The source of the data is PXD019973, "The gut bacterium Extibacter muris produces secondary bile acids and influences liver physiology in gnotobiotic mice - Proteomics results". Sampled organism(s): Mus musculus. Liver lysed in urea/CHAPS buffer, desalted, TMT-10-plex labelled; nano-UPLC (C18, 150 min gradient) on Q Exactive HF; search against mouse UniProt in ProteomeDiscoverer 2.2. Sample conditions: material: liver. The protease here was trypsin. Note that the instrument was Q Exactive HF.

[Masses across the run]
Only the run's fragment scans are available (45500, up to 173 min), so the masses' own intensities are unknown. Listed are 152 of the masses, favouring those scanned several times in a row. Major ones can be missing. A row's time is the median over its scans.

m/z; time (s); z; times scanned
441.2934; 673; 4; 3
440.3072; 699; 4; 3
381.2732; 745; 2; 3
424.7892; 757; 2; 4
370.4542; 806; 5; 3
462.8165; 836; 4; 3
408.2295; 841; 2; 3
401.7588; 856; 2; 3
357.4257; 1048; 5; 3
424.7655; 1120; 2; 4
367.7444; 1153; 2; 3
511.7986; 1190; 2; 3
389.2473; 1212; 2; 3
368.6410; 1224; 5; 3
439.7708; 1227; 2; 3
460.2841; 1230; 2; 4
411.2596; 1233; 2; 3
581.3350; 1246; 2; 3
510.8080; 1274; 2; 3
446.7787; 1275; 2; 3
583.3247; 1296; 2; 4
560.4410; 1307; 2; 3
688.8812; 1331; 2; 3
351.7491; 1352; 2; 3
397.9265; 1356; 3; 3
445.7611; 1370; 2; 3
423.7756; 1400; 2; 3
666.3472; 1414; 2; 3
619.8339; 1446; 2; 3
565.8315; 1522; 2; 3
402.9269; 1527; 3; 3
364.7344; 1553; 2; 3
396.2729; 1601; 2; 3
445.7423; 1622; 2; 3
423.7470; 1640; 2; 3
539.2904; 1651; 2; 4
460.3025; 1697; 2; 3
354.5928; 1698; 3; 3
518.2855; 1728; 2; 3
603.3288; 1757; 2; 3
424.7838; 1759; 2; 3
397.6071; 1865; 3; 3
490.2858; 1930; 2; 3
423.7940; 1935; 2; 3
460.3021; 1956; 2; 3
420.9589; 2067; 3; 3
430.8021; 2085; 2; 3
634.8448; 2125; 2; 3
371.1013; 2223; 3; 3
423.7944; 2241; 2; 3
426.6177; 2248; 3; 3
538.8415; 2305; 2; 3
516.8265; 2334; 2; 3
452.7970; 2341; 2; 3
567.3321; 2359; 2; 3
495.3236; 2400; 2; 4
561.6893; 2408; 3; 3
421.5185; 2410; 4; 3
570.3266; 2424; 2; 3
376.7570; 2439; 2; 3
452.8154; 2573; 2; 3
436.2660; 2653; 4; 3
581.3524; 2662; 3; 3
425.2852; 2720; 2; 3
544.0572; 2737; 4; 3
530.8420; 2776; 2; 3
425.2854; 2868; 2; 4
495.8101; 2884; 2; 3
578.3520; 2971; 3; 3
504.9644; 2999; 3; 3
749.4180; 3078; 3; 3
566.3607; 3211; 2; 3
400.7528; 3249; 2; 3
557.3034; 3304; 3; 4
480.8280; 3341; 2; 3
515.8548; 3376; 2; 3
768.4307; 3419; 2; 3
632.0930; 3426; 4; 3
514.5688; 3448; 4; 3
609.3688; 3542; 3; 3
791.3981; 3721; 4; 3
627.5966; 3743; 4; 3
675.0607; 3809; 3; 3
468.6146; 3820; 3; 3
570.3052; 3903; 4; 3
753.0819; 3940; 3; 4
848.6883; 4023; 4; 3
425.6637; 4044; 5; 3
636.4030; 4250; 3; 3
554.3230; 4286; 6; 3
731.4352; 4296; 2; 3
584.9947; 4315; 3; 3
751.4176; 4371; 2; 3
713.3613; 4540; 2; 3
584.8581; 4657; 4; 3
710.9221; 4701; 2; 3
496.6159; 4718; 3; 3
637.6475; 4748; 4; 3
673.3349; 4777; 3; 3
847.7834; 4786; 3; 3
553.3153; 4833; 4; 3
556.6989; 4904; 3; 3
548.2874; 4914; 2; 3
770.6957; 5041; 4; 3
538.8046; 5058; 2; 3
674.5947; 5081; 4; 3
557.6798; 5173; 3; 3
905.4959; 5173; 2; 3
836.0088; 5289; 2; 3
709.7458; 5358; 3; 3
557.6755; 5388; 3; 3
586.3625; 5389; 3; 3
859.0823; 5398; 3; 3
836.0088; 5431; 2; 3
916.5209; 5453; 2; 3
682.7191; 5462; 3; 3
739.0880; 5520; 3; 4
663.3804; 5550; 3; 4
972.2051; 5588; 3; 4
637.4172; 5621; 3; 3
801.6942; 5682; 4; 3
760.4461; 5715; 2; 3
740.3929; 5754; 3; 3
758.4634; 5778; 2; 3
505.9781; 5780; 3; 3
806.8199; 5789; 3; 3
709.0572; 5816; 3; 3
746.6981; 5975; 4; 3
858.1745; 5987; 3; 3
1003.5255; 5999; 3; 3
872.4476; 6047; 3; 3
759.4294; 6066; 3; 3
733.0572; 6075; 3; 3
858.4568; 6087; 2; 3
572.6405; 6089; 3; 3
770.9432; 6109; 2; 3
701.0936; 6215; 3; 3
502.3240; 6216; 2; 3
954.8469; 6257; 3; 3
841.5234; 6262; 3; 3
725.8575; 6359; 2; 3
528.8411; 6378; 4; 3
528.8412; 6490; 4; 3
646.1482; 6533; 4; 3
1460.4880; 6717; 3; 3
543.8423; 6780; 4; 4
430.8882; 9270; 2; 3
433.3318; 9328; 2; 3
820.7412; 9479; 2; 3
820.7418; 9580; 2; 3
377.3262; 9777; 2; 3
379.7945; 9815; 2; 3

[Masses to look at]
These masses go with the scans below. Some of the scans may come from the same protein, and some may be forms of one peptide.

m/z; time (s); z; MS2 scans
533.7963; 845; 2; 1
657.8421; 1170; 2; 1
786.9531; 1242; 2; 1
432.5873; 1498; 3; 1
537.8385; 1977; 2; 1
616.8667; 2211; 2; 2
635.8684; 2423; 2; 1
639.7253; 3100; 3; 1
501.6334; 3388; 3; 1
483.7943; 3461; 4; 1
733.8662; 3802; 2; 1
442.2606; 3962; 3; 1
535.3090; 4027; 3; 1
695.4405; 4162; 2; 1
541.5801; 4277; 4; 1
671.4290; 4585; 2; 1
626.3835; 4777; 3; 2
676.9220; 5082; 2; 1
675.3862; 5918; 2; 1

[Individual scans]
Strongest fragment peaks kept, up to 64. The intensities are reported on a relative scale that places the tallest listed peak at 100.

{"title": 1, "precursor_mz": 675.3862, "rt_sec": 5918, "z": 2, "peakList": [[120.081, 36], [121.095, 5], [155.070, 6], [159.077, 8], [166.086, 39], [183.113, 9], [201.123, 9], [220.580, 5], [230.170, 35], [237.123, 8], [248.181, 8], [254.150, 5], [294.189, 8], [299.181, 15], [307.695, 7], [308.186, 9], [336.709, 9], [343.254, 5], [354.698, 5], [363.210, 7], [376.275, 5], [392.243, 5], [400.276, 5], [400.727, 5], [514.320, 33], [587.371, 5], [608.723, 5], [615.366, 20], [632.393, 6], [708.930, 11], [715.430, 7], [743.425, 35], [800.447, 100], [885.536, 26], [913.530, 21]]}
Top hit: [+229.1629]-LGNTQGIISAF
How sure: 0.99
Also possible: n/a
Source protein: ATP synthase peripheral stalk subunit OSCP, mitochondrial (Atp5po, Q9DB20)
Explained peaks: F immonium = 120.08, int. SA = 159.08, y1 = 166.09, int. IS-H2O = 183.11, int. IS = 201.12, tag ion = 230.17, y2 = 237.12, b1 = 343.25, b2 = 400.28, b3 = 514.32, a4 = 587.37, b4 = 615.37, a5 = 715.43, b5 = 743.43, b6 = 800.45, a7 = 885.54, b7 = 913.53

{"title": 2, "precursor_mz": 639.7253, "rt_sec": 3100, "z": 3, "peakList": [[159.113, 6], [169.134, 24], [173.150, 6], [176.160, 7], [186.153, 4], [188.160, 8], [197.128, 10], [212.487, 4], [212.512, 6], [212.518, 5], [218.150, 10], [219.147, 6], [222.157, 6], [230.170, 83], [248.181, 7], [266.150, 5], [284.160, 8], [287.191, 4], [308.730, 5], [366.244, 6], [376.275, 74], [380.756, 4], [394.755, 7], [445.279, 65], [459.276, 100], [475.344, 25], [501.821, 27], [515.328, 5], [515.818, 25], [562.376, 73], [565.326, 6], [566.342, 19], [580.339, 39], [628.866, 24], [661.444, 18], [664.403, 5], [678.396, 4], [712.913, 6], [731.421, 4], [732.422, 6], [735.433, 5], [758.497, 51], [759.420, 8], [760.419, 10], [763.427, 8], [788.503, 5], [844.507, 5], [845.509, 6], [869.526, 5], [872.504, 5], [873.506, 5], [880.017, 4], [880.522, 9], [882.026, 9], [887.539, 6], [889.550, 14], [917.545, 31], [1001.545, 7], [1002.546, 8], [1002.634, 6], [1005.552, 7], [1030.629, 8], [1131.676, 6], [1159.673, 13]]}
Top hit: [+229.1629]-GK[+229.1629]SGEIEPVSVK[+229.1629]
How sure: 0.99
Also possible: n/a
Source protein: 10 kDa heat shock protein, mitochondrial (Hspe1, Q64433)
Explained peaks: int. PV-CO = 169.13, int. PV = 197.13, tag ion = 230.17, int. PVS-H2O = 266.15, int. PVS = 284.16, b1 = 287.19, b3++ = 366.24, y1 = 376.28, b4++ = 394.76, b5++ = 459.28, y2 = 475.34, b6++ = 515.82, y3 = 562.38, b7++ = 580.34, b8++ = 628.87, y4 = 661.44, b9++ = 678.40, b10-H2O++ = 712.91, y5 = 758.50, b4 = 788.50, y6-H2O = 869.53, y6 = 887.54, a5 = 889.55, b5 = 917.55, a6 = 1002.63, b6 = 1030.63, a7 = 1131.68, b7 = 1159.67

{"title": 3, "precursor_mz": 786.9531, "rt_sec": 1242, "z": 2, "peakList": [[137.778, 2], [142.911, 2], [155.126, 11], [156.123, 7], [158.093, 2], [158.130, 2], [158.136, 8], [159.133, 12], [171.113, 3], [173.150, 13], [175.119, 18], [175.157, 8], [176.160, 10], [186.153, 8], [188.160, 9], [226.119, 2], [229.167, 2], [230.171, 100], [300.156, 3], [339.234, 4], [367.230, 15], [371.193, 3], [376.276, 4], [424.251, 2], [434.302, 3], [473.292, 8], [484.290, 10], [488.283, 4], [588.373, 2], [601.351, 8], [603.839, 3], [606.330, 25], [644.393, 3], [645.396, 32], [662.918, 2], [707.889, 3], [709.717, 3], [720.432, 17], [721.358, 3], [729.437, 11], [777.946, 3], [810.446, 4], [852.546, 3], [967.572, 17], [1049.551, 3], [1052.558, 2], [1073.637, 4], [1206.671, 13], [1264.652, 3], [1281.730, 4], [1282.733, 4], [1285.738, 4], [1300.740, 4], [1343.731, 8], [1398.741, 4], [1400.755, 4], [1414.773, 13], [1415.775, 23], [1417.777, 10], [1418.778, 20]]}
Top hit: [+229.1629]-HGAK[+229.1629]DK[+229.1629]DD
How sure: 0.98
Also possible: n/a
Source protein: Myosin regulatory light chain 12B (Myl12b, Q3THE2) (or a close relative)
Explained peaks: tag ion = 230.17, a1 = 339.23, b1 = 367.23, b2 = 424.25, b5++ = 484.29, int. GAK[+229.1629]D = 601.35, y7++ = 603.84, y3 = 606.33, b6++ = 662.92, b7++ = 720.43, y4 = 721.36, precursor-H2O++ = 777.95, b4 = 852.55, b5 = 967.57, y7 = 1206.67

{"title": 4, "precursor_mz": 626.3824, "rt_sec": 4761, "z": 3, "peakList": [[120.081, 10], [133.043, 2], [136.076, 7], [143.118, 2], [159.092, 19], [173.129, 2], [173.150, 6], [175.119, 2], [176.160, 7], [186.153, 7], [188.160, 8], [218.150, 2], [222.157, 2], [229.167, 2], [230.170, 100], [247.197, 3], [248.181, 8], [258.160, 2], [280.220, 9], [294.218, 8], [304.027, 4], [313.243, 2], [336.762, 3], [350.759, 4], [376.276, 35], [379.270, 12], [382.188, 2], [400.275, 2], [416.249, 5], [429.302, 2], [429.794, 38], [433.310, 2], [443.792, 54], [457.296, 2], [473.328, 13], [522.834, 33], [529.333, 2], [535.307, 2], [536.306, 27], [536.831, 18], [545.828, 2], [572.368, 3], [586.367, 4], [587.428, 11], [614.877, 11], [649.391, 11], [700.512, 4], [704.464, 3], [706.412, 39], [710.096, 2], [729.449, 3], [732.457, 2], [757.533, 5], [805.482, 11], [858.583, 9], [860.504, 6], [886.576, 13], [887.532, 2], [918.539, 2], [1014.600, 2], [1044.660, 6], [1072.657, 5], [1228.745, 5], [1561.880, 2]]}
Top hit: [+229.1629]-K[+229.1629]LGEWVGLC[+57.0215]K[+229.1629]
How sure: 0.99
Also possible: n/a
Source protein: Small ribosomal subunit protein eS12 (Rps12, P63323)
Explained peaks: C(cam) immonium = 133.04, W immonium = 159.09, tag ion = 230.17, b1++ = 294.22, b2++ = 350.76, y1 = 376.28, b3++ = 379.27, b4++ = 443.79, y2 = 536.31, b5++ = 536.83, b6++ = 586.37, b1 = 587.43, b7++ = 614.88, y3 = 649.39, b2 = 700.51, y4 = 706.41, b3 = 757.53, y5 = 805.48, a4 = 858.58, b4 = 886.58, a5 = 1044.66, b5 = 1072.66, b7 = 1228.75

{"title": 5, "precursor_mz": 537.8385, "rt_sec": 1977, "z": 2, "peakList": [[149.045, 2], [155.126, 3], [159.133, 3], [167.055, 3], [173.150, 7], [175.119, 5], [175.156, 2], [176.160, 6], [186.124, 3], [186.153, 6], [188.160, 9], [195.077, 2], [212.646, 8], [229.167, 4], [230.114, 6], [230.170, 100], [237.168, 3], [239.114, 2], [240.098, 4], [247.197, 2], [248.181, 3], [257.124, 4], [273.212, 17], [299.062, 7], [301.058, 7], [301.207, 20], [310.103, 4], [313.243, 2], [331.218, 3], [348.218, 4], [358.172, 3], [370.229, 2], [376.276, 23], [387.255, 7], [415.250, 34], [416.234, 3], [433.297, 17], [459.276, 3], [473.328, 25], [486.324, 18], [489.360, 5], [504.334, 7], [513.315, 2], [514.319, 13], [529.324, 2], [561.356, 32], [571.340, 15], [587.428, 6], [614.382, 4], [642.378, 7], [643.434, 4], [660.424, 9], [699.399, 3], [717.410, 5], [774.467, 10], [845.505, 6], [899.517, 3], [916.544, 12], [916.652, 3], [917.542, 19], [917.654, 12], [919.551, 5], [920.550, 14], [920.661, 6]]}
Top hit: [+229.1629]-ANVGAGK[+229.1629]
How sure: 0.99
Also possible: n/a
Source protein: Small ribosomal subunit protein eS24 (Rps24, P62849)
Explained peaks: tag ion = 230.17, a1 = 273.21, b1 = 301.21, y1 = 376.28, a2 = 387.26, b2 = 415.25, y2 = 433.30, a3 = 486.32, y3 = 504.33, b3 = 514.32, precursor-NH3++ = 529.32, y4 = 561.36, b4 = 571.34, a5 = 614.38, b5 = 642.38, y5 = 660.42, b6 = 699.40, y6 = 774.47

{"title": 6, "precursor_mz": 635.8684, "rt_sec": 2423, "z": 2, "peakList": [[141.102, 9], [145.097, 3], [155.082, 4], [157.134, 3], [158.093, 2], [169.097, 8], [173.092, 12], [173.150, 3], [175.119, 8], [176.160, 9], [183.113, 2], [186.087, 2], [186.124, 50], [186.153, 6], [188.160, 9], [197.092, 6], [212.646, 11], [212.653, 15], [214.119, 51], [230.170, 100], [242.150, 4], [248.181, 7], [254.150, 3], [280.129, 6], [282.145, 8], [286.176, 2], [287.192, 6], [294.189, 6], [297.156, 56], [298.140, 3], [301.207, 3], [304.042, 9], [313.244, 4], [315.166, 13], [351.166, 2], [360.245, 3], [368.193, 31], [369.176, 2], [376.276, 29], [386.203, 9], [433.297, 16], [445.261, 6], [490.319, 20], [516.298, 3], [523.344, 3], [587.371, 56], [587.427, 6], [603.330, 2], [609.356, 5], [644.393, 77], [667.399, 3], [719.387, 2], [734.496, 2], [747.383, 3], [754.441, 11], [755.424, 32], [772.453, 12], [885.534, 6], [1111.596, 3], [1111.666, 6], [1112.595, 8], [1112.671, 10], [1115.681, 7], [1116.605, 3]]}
Top hit: NVTAIQGPGGK[+229.1629]
How sure: 0.99
Also possible: n/a
Source protein: Isocitrate dehydrogenase [NAD] subunit alpha, mitochondrial (Idh3a, Q9D6R2)
Explained peaks: int. TA-CO = 145.10, int. GP = 155.08, int. QG-CO = 158.09, int. TA = 173.09, int. QG = 186.09, a2 = 186.12, b2-NH3 = 197.09, b2 = 214.12, tag ion = 230.17, int. IQ = 242.15, int. TAI = 286.18, b3-H2O = 297.16, b3-NH3 = 298.14, b3 = 315.17, b4-H2O = 368.19, b4-NH3 = 369.18, y1 = 376.28, b4 = 386.20, y2 = 433.30, y3 = 490.32, y4 = 587.37, y5 = 644.39, y6-NH3 = 755.42, y6 = 772.45, y7 = 885.53

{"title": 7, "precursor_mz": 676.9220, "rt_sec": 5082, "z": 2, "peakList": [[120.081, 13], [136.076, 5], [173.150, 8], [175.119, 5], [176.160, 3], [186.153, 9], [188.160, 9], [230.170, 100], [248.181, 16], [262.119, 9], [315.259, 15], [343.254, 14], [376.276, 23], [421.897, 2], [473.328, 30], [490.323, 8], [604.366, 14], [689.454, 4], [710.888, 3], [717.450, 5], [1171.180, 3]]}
Top hit: [+229.1629]-IFNLYPK[+229.1629]
How sure: 0.99
Also possible: n/a
Source protein: Dihydropyrimidinase (Dpys, Q9EQF5)
Explained peaks: F immonium = 120.08, Y immonium = 136.08, tag ion = 230.17, int. FN = 262.12, a1 = 315.26, b1 = 343.25, y1 = 376.28, y2 = 473.33, b2 = 490.32, b3 = 604.37, a4 = 689.45, b4 = 717.45

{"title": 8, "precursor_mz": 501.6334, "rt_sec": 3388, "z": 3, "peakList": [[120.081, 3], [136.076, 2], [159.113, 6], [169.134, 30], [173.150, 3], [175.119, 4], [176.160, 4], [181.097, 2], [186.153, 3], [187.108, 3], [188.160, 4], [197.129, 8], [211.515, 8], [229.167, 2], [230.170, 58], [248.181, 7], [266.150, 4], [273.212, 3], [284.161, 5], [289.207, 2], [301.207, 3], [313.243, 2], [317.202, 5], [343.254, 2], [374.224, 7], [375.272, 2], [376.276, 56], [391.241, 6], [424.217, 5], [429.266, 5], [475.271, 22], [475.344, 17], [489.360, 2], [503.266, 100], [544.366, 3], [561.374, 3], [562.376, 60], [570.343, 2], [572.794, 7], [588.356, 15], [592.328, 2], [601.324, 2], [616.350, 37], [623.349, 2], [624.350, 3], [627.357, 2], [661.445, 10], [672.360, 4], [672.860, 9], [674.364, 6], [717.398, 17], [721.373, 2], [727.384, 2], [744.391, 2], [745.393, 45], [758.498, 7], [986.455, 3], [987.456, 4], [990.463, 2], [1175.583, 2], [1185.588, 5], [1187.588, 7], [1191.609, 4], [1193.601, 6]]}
Relative to scan 2, the neutral mass is about 414.28 Da lighter. The peaks in common include that scan's y1, y2, y3, y4 and y5. Shifted by that mass: scan 2's b4 to 374.22 (b2 here), b5 to 503.27 (b3 here), b6 to 616.35 (b4 here), b7 to 745.39 (b5 here).
Top hit: [+229.1629]-SGEIEPVSVK[+229.1629]
How sure: 0.99
Also possible: n/a
Source protein: 10 kDa heat shock protein, mitochondrial (Hspe1, Q64433)
Explained peaks: int. VS-CO = 159.11, int. PV-CO = 169.13, int. VS = 187.11, int. PV = 197.13, tag ion = 230.17, int. PVS-H2O = 266.15, int. PVS = 284.16, a1 = 289.21, b1 = 317.20, b2 = 374.22, y1 = 376.28, a3 = 475.27, y2 = 475.34, b3 = 503.27, y3-H2O = 544.37, y3 = 562.38, a4 = 588.36, b4 = 616.35, y4 = 661.45, a5 = 717.40, b5-H2O = 727.38, b5 = 745.39, y5 = 758.50

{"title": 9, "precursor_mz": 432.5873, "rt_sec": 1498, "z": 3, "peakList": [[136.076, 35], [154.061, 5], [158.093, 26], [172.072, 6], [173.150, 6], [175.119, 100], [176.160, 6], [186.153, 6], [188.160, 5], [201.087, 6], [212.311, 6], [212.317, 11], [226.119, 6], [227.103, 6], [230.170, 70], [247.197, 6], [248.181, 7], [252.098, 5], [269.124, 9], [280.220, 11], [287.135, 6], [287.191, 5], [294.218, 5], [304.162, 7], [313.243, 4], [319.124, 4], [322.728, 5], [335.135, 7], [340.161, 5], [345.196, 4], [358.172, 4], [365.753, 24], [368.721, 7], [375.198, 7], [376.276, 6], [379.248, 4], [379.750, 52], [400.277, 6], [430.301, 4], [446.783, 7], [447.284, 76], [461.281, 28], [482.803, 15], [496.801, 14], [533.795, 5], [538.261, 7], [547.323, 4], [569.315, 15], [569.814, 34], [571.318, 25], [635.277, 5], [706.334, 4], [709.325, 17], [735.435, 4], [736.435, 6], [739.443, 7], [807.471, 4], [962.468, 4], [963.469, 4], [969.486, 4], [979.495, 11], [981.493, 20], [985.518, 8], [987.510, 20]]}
Top hit: [+229.1629]-K[+229.1629]GNYAER
How sure: 0.99
Also possible: n/a
Source protein: Histone H2A type 2-A (Hist2h2aa1, Q6GSS7) (or a close relative)
Explained peaks: Y immonium = 136.08, y1-NH3 = 158.09, y1 = 175.12, tag ion = 230.17, y2-NH3 = 287.14, b1++ = 294.22, y2 = 304.16, b2++ = 322.73, int. GNY = 335.14, y3-NH3 = 358.17, y3 = 375.20, b3++ = 379.75, b4++ = 461.28, b5++ = 496.80, y4 = 538.26, y5-NH3 = 635.28, y6 = 709.33

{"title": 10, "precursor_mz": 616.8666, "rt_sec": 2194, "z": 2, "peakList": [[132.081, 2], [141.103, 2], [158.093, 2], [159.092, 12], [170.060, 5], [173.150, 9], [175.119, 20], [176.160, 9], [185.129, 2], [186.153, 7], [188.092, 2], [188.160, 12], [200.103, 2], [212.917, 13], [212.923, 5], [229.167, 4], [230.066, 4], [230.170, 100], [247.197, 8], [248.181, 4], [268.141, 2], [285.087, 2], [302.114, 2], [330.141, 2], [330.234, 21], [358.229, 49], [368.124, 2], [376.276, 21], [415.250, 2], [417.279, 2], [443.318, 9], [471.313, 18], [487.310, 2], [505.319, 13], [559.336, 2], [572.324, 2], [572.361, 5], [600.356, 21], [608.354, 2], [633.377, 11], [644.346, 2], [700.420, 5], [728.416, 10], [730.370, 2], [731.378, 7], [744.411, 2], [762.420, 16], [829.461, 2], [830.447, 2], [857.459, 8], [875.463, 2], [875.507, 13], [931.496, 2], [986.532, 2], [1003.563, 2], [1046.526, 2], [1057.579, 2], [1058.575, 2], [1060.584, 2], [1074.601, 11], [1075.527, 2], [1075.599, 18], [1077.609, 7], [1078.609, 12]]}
Top hit: [+229.1629]-QLEGAEK[+229.1629]
How sure: 0.95
Also possible: n/a
Source protein: CAP-Gly domain-containing linker protein 1 (Clip1, Q922J3)
Explained peaks: tag ion = 230.17, a1 = 330.23, b1 = 358.23, y1 = 376.28, a2 = 443.32, b2 = 471.31, y2-H2O = 487.31, y2 = 505.32, a3 = 572.36, b3 = 600.36, precursor-NH3++ = 608.35, y4 = 633.38, a5 = 700.42, b5 = 728.42, y5-H2O = 744.41, y5 = 762.42, a6 = 829.46, b6 = 857.46, y6 = 875.51

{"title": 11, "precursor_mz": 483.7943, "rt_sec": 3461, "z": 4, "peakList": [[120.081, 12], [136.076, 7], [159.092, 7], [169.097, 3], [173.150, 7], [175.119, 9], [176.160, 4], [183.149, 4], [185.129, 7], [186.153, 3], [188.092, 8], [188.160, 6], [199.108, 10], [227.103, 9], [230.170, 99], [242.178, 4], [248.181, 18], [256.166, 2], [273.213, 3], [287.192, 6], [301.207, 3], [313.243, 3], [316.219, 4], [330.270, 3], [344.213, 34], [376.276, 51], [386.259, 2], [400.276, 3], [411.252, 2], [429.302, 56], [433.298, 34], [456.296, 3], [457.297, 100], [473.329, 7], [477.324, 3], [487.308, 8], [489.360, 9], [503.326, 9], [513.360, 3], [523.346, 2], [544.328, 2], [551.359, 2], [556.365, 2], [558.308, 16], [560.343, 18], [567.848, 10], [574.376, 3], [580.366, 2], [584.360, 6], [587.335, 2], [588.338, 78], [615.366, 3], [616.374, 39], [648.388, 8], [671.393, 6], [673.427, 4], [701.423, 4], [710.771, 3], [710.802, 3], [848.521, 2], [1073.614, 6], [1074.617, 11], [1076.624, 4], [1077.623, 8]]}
Top hit: [+229.1629]-GGIMLPEK[+229.1629]SQGK[+229.1629]
How sure: 0.99
Also possible: n/a
Source protein: 10 kDa heat shock protein, mitochondrial (Hspe1, Q64433)
Explained peaks: int. PE-CO = 199.11, int. PE = 227.10, tag ion = 230.17, b1 = 287.19, a2 = 316.22, b2 = 344.21, y1 = 376.28, y7+++ = 411.25, a3 = 429.30, y2 = 433.30, b3 = 457.30, int. EK[+229.1629] = 487.31, y5++ = 503.33, y3-NH3 = 544.33, a4 = 560.34, y6++ = 567.85, int. PEK[+229.1629] = 584.36, b4 = 588.34, y7++ = 616.37, y4 = 648.39, int. PEK[+229.1629]S = 671.39, a5 = 673.43, b5 = 701.42

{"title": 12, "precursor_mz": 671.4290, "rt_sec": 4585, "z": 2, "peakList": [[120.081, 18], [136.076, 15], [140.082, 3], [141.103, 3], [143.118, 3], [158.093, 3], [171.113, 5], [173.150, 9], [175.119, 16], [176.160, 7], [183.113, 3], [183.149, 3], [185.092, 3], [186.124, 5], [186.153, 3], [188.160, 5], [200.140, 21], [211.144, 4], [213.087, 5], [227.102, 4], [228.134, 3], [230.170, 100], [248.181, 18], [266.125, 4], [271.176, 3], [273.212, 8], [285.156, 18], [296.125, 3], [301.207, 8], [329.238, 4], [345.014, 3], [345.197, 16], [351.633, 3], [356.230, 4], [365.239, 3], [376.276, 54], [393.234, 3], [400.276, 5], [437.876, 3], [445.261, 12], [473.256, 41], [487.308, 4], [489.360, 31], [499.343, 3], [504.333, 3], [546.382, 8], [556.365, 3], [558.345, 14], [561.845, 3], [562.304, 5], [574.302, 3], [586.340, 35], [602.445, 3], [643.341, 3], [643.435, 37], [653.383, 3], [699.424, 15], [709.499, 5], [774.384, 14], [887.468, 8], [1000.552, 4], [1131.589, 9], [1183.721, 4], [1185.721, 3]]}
Top hit: [+229.1629]-DQLIPGLK[+229.1629]
How sure: 0.99
Also possible: n/a
Source protein: Pterin-4-alpha-carbinolamine dehydratase 2 (Pcbd2, Q9CZL5)
Explained peaks: tag ion = 230.17, b1 = 345.20, y1 = 376.28, a2 = 445.26, b2 = 473.26, y2 = 489.36, y3 = 546.38, a3 = 558.35, b3 = 586.34, y4 = 643.44, b4 = 699.42

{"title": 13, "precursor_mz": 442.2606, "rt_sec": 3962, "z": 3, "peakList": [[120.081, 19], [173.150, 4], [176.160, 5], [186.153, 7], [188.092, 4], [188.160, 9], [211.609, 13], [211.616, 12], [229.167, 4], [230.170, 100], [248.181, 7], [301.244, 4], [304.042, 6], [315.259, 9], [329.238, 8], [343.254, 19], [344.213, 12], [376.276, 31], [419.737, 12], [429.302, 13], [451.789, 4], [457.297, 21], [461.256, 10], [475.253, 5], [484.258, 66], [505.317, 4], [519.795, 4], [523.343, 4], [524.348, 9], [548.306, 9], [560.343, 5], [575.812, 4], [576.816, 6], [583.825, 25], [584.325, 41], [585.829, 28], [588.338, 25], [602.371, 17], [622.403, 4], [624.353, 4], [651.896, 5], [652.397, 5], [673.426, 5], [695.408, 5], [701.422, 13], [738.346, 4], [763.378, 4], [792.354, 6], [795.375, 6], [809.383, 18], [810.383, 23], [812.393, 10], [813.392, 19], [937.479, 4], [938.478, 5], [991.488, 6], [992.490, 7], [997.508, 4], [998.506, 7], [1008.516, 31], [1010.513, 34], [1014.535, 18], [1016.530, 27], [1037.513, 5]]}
Top hit: [+229.1629]-GGIMLPEK[+229.1629], carrying a sodium ion in place of a proton (+21.982 Da) at an undetermined site
How sure: 0.40
Also possible: n/a
Source protein: 10 kDa heat shock protein, mitochondrial (Hspe1, Q64433), if the peptide is right
Explained peaks: tag ion = 230.17, b2 = 344.21, y1 = 376.28, a3 = 429.30, b3 = 457.30, y7++ = 519.80, a4 = 560.34, b4 = 588.34, y3 = 624.35, a5 = 673.43, b5 = 701.42

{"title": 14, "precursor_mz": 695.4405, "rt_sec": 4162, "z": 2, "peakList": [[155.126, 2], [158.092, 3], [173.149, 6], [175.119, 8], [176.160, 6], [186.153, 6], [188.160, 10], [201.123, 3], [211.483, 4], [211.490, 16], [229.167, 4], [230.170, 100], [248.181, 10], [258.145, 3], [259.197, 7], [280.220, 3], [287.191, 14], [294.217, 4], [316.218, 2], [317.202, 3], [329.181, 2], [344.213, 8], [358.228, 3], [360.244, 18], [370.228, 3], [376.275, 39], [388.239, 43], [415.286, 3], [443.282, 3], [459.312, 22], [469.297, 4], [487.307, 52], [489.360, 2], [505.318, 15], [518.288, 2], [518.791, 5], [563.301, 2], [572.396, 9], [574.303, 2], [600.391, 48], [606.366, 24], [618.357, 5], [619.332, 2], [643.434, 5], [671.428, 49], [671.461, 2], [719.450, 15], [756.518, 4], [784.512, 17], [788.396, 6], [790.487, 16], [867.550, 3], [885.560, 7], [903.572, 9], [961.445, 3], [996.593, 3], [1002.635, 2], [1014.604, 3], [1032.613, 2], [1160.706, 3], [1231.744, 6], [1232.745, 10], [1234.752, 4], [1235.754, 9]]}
Top hit: [+229.1629]-GTVLALTEK[+229.1629]
How sure: 0.99
Also possible: n/a
Source protein: Thioredoxin domain-containing protein 5 (Txndc5, Q91W90)
Explained peaks: int. TV = 201.12, tag ion = 230.17, a1 = 259.20, b1 = 287.19, a2 = 360.24, b2-H2O = 370.23, y1 = 376.28, b2 = 388.24, y6-H2O++ = 443.28, a3 = 459.31, b3-H2O = 469.30, b3 = 487.31, y2 = 505.32, a4 = 572.40, b4 = 600.39, y3 = 606.37, a5 = 643.43, b5 = 671.43, y4 = 719.45, a6 = 756.52, b6 = 784.51, y5 = 790.49, b7-H2O = 867.55, b7 = 885.56, y6 = 903.57, b8-H2O = 996.59, y7 = 1002.64, b8 = 1014.60

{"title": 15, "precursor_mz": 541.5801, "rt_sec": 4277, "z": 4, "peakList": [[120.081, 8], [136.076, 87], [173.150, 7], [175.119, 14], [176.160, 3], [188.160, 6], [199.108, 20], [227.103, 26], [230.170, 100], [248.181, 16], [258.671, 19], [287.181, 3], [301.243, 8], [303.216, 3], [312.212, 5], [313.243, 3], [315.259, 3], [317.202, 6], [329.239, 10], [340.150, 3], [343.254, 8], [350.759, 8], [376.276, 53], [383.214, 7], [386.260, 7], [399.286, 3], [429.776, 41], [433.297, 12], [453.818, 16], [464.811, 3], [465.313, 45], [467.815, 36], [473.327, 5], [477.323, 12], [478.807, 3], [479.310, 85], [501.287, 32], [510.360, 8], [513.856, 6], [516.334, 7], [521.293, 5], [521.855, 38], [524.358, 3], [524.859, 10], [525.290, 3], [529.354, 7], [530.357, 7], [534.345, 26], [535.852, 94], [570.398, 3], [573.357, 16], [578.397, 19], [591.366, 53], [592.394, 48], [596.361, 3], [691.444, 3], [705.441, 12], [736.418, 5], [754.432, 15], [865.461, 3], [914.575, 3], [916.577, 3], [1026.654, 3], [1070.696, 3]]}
Top hit: [+229.1629]-VGDK[+229.1629]VLLPEYGGTK[+229.1629]
How sure: 0.99
Also possible: n/a
Source protein: 10 kDa heat shock protein, mitochondrial (Hspe1, Q64433)
Explained peaks: Y immonium = 136.08, int. PE-CO = 199.11, int. PE = 227.10, tag ion = 230.17, y3-H2O++ = 258.67, y4-H2O++ = 287.18, a1 = 301.24, b1 = 329.24, y1 = 376.28, b2 = 386.26, b4++ = 429.78, y2 = 477.32, b5++ = 479.31, b3 = 501.29, y3-H2O = 516.33, y3 = 534.35, b6++ = 535.85, y4-H2O = 573.36, y4 = 591.37, b7++ = 592.39, b9++ = 705.44, y5-H2O = 736.42, y5 = 754.43, y6-H2O = 865.46, b6 = 1070.70

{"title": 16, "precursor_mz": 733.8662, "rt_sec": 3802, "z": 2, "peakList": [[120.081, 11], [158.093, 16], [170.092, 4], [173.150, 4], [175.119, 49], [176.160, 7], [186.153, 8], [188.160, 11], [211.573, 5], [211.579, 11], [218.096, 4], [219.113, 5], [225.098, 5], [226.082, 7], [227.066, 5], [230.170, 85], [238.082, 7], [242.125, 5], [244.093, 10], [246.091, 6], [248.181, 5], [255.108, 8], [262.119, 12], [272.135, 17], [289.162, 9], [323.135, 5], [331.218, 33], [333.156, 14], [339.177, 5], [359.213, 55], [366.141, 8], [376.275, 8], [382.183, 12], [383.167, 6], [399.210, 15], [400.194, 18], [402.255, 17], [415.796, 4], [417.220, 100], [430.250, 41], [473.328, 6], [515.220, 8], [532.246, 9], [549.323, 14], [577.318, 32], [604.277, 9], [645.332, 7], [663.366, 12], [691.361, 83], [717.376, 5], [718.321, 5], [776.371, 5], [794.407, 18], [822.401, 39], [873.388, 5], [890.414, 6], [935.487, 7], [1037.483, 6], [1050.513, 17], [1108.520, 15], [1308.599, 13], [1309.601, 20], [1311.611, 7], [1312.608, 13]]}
Top hit: [+229.1629]-EAFNMIDQNR
How sure: 0.99
Also possible: n/a
Source protein: Myosin regulatory light chain 12B (Myl12b, Q3THE2) (or a close relative)
Explained peaks: F immonium = 120.08, y1-NH3 = 158.09, y1 = 175.12, int. NM-CO = 218.10, int. AF = 219.11, tag ion = 230.17, int. DQ = 244.09, int. NM = 246.09, int. FN = 262.12, y2-NH3 = 272.14, y2 = 289.16, a1 = 331.22, int. AFN = 333.16, b1 = 359.21, y3-H2O = 399.21, y3-NH3 = 400.19, a2 = 402.26, y3 = 417.22, b2 = 430.25, y4-NH3 = 515.22, y4 = 532.25, a3 = 549.32, b3 = 577.32, y5 = 645.33, a4 = 663.37, b4 = 691.36, y6 = 776.37, a5 = 794.41, b5 = 822.40, y7-NH3 = 873.39, y7 = 890.41, b6 = 935.49, y8 = 1037.48, b7 = 1050.51, y9 = 1108.52

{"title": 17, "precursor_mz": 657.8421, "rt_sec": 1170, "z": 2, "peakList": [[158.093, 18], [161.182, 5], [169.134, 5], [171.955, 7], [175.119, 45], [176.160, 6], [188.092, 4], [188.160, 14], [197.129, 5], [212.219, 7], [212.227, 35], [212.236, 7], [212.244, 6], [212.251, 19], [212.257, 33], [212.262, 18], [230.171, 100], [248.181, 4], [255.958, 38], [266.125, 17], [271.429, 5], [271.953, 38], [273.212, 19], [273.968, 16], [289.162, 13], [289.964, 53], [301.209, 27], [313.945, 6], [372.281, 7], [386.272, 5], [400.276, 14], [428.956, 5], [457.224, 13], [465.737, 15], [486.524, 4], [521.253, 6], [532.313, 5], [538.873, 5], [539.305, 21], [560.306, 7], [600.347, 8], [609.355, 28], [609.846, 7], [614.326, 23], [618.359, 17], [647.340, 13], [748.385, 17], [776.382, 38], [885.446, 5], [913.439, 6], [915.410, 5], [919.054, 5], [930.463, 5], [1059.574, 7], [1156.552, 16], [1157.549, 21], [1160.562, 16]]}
Top hit: [+229.1629]-AVC[+57.0215]SEHQVR
How sure: 0.99
Also possible: n/a
Source protein: Thioredoxin domain-containing protein 5 (Txndc5, Q91W90)
Explained peaks: y1-NH3 = 158.09, y1 = 175.12, tag ion = 230.17, a1 = 273.21, b1 = 301.21, a2 = 372.28, b2 = 400.28, b6++ = 457.22, b7++ = 521.25, a3 = 532.31, y4 = 539.31, b3 = 560.31, b4 = 647.34, a5 = 748.39, b5 = 776.38, a6 = 885.45, b6 = 913.44, y7 = 915.41

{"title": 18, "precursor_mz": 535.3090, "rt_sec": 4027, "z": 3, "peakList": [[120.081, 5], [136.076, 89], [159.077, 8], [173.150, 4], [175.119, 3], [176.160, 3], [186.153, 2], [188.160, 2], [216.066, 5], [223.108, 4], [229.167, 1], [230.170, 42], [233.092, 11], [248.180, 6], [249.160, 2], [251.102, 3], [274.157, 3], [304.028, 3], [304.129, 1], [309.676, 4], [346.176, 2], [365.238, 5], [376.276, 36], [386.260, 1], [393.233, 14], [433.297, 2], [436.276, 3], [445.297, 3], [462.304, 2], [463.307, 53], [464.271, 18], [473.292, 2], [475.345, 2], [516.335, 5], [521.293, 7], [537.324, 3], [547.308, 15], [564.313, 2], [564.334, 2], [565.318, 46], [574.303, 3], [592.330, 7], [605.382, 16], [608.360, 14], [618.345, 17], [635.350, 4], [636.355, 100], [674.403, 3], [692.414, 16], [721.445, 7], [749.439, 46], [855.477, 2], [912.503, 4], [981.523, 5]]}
Top hit: [+229.1629]-YATALYSAASK[+229.1629]
How sure: 0.99
Also possible: n/a
Source protein: ATP synthase peripheral stalk subunit OSCP, mitochondrial (Atp5po, Q9DB20)
Explained peaks: Y immonium = 136.08, int. SA = 159.08, int. YS-CO = 223.11, tag ion = 230.17, int. YS-H2O = 233.09, int. YS = 251.10, a1 = 365.24, y1 = 376.28, b1 = 393.23, a2 = 436.28, y2-H2O = 445.30, y2 = 463.31, b2 = 464.27, y3-H2O = 516.34, a3 = 537.32, b3-H2O = 547.31, b3 = 565.32, y4 = 605.38, a4 = 608.36, b4-H2O = 618.35, b4 = 636.36, y5-H2O = 674.40, y5 = 692.41, a5 = 721.45, b5 = 749.44, y6 = 855.48, b6 = 912.50, b7-H2O = 981.52

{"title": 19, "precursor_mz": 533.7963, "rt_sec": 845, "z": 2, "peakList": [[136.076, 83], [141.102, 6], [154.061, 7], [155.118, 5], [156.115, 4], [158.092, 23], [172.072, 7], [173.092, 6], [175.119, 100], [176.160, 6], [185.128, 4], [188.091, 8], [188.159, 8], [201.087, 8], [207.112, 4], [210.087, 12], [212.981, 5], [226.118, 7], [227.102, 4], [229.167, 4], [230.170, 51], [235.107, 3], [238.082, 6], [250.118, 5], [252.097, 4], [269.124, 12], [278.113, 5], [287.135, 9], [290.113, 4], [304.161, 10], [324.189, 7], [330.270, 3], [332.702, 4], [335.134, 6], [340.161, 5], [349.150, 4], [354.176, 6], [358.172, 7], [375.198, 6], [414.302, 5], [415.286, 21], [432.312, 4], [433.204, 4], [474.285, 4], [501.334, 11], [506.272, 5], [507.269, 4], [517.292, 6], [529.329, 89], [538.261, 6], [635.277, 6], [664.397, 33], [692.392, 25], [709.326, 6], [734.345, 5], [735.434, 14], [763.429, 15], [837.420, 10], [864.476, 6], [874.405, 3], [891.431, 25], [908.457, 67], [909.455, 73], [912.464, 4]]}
Relative to scan 9, this peptide measures about 229.16 Da lighter. Shared peaks include that scan's y1, y2, y3, y4 and y6.
Top hit: K[+229.1629]GNYAER
How sure: 0.85
Also possible: n/a
Source protein: Histone H2A type 2-A (Hist2h2aa1, Q6GSS7) (or a close relative)
Explained peaks: Y immonium = 136.08, y1-NH3 = 158.09, int. GN = 172.07, int. AE-CO = 173.09, y1 = 175.12, int. AE = 201.09, int. YA-CO = 207.11, tag ion = 230.17, int. YA = 235.11, int. NY-CO = 250.12, int. NY = 278.11, y2-NH3 = 287.14, y2 = 304.16, a1 = 330.27, int. GNY = 335.13, int. NYA = 349.15, y3-NH3 = 358.17, y3 = 375.20, b2 = 415.29, a3 = 501.33, b3 = 529.33, y4 = 538.26, y5-NH3 = 635.28, a4 = 664.40, b4 = 692.39, y6 = 709.33, a5 = 735.43, b5 = 763.43

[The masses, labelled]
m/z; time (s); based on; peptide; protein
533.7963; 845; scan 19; K[+229.1629]GNYAER; Hist2h2aa1 (or a close relative)
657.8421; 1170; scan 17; [+229.1629]-AVC[+57.0215]SEHQVR; Txndc5
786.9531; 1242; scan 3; [+229.1629]-HGAK[+229.1629]DK[+229.1629]DD; Myl12b (or a close relative)
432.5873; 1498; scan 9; [+229.1629]-K[+229.1629]GNYAER; Hist2h2aa1 (or a close relative)
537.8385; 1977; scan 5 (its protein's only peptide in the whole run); [+229.1629]-ANVGAGK[+229.1629]; Rps24 (rests on one peptide)
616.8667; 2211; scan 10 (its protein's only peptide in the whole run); [+229.1629]-QLEGAEK[+229.1629]; Clip1 (rests on one peptide)
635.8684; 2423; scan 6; NVTAIQGPGGK[+229.1629]; Idh3a
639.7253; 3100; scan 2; [+229.1629]-GK[+229.1629]SGEIEPVSVK[+229.1629]; Hspe1
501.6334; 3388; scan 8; [+229.1629]-SGEIEPVSVK[+229.1629]; Hspe1
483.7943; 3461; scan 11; [+229.1629]-GGIMLPEK[+229.1629]SQGK[+229.1629]; Hspe1
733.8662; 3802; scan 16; [+229.1629]-EAFNMIDQNR; Myl12b (or a close relative)
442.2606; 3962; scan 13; [+229.1629]-GGIMLPEK[+229.1629] with a sodium ion in place of a proton (+21.982 Da); the site is not settled (only a guess); Hspe1, if the peptide is right
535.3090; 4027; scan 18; [+229.1629]-YATALYSAASK[+229.1629]; Atp5po
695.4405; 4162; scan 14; [+229.1629]-GTVLALTEK[+229.1629]; Txndc5
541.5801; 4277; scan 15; [+229.1629]-VGDK[+229.1629]VLLPEYGGTK[+229.1629]; Hspe1
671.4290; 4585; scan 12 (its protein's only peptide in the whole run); [+229.1629]-DQLIPGLK[+229.1629]; Pcbd2 (rests on one peptide)
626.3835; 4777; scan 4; [+229.1629]-K[+229.1629]LGEWVGLC[+57.0215]K[+229.1629]; Rps12
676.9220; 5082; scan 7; [+229.1629]-IFNLYPK[+229.1629]; Dpys
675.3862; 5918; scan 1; [+229.1629]-LGNTQGIISAF; Atp5po

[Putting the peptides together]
- Scans 1 and 18: 2 peptides of ATP synthase peripheral stalk subunit OSCP, mitochondrial (Atp5po, Q9DB20). These scans cover residues 41-51 and 118-128 of its 213 residues.
- Scans 2, 8, 11 and 15: 4 peptides of 10 kDa heat shock protein, mitochondrial (Hspe1, Q64433). These scans cover residues 29-40 and 55-80 of its 102 residues. Scan 13 may belong here too.
- Scans 3 and 16: 2 peptides of Myosin regulatory light chain 12B (Myl12b, Q3THE2). These scans cover residues 36-45 and 165-172 of its 172 residues. Each could also come from a close relative.
- Scans 14 and 17: 2 peptides of Thioredoxin domain-containing protein 5 (Txndc5, Q91W90). These scans cover residues 238-246 and 307-315 of its 417 residues.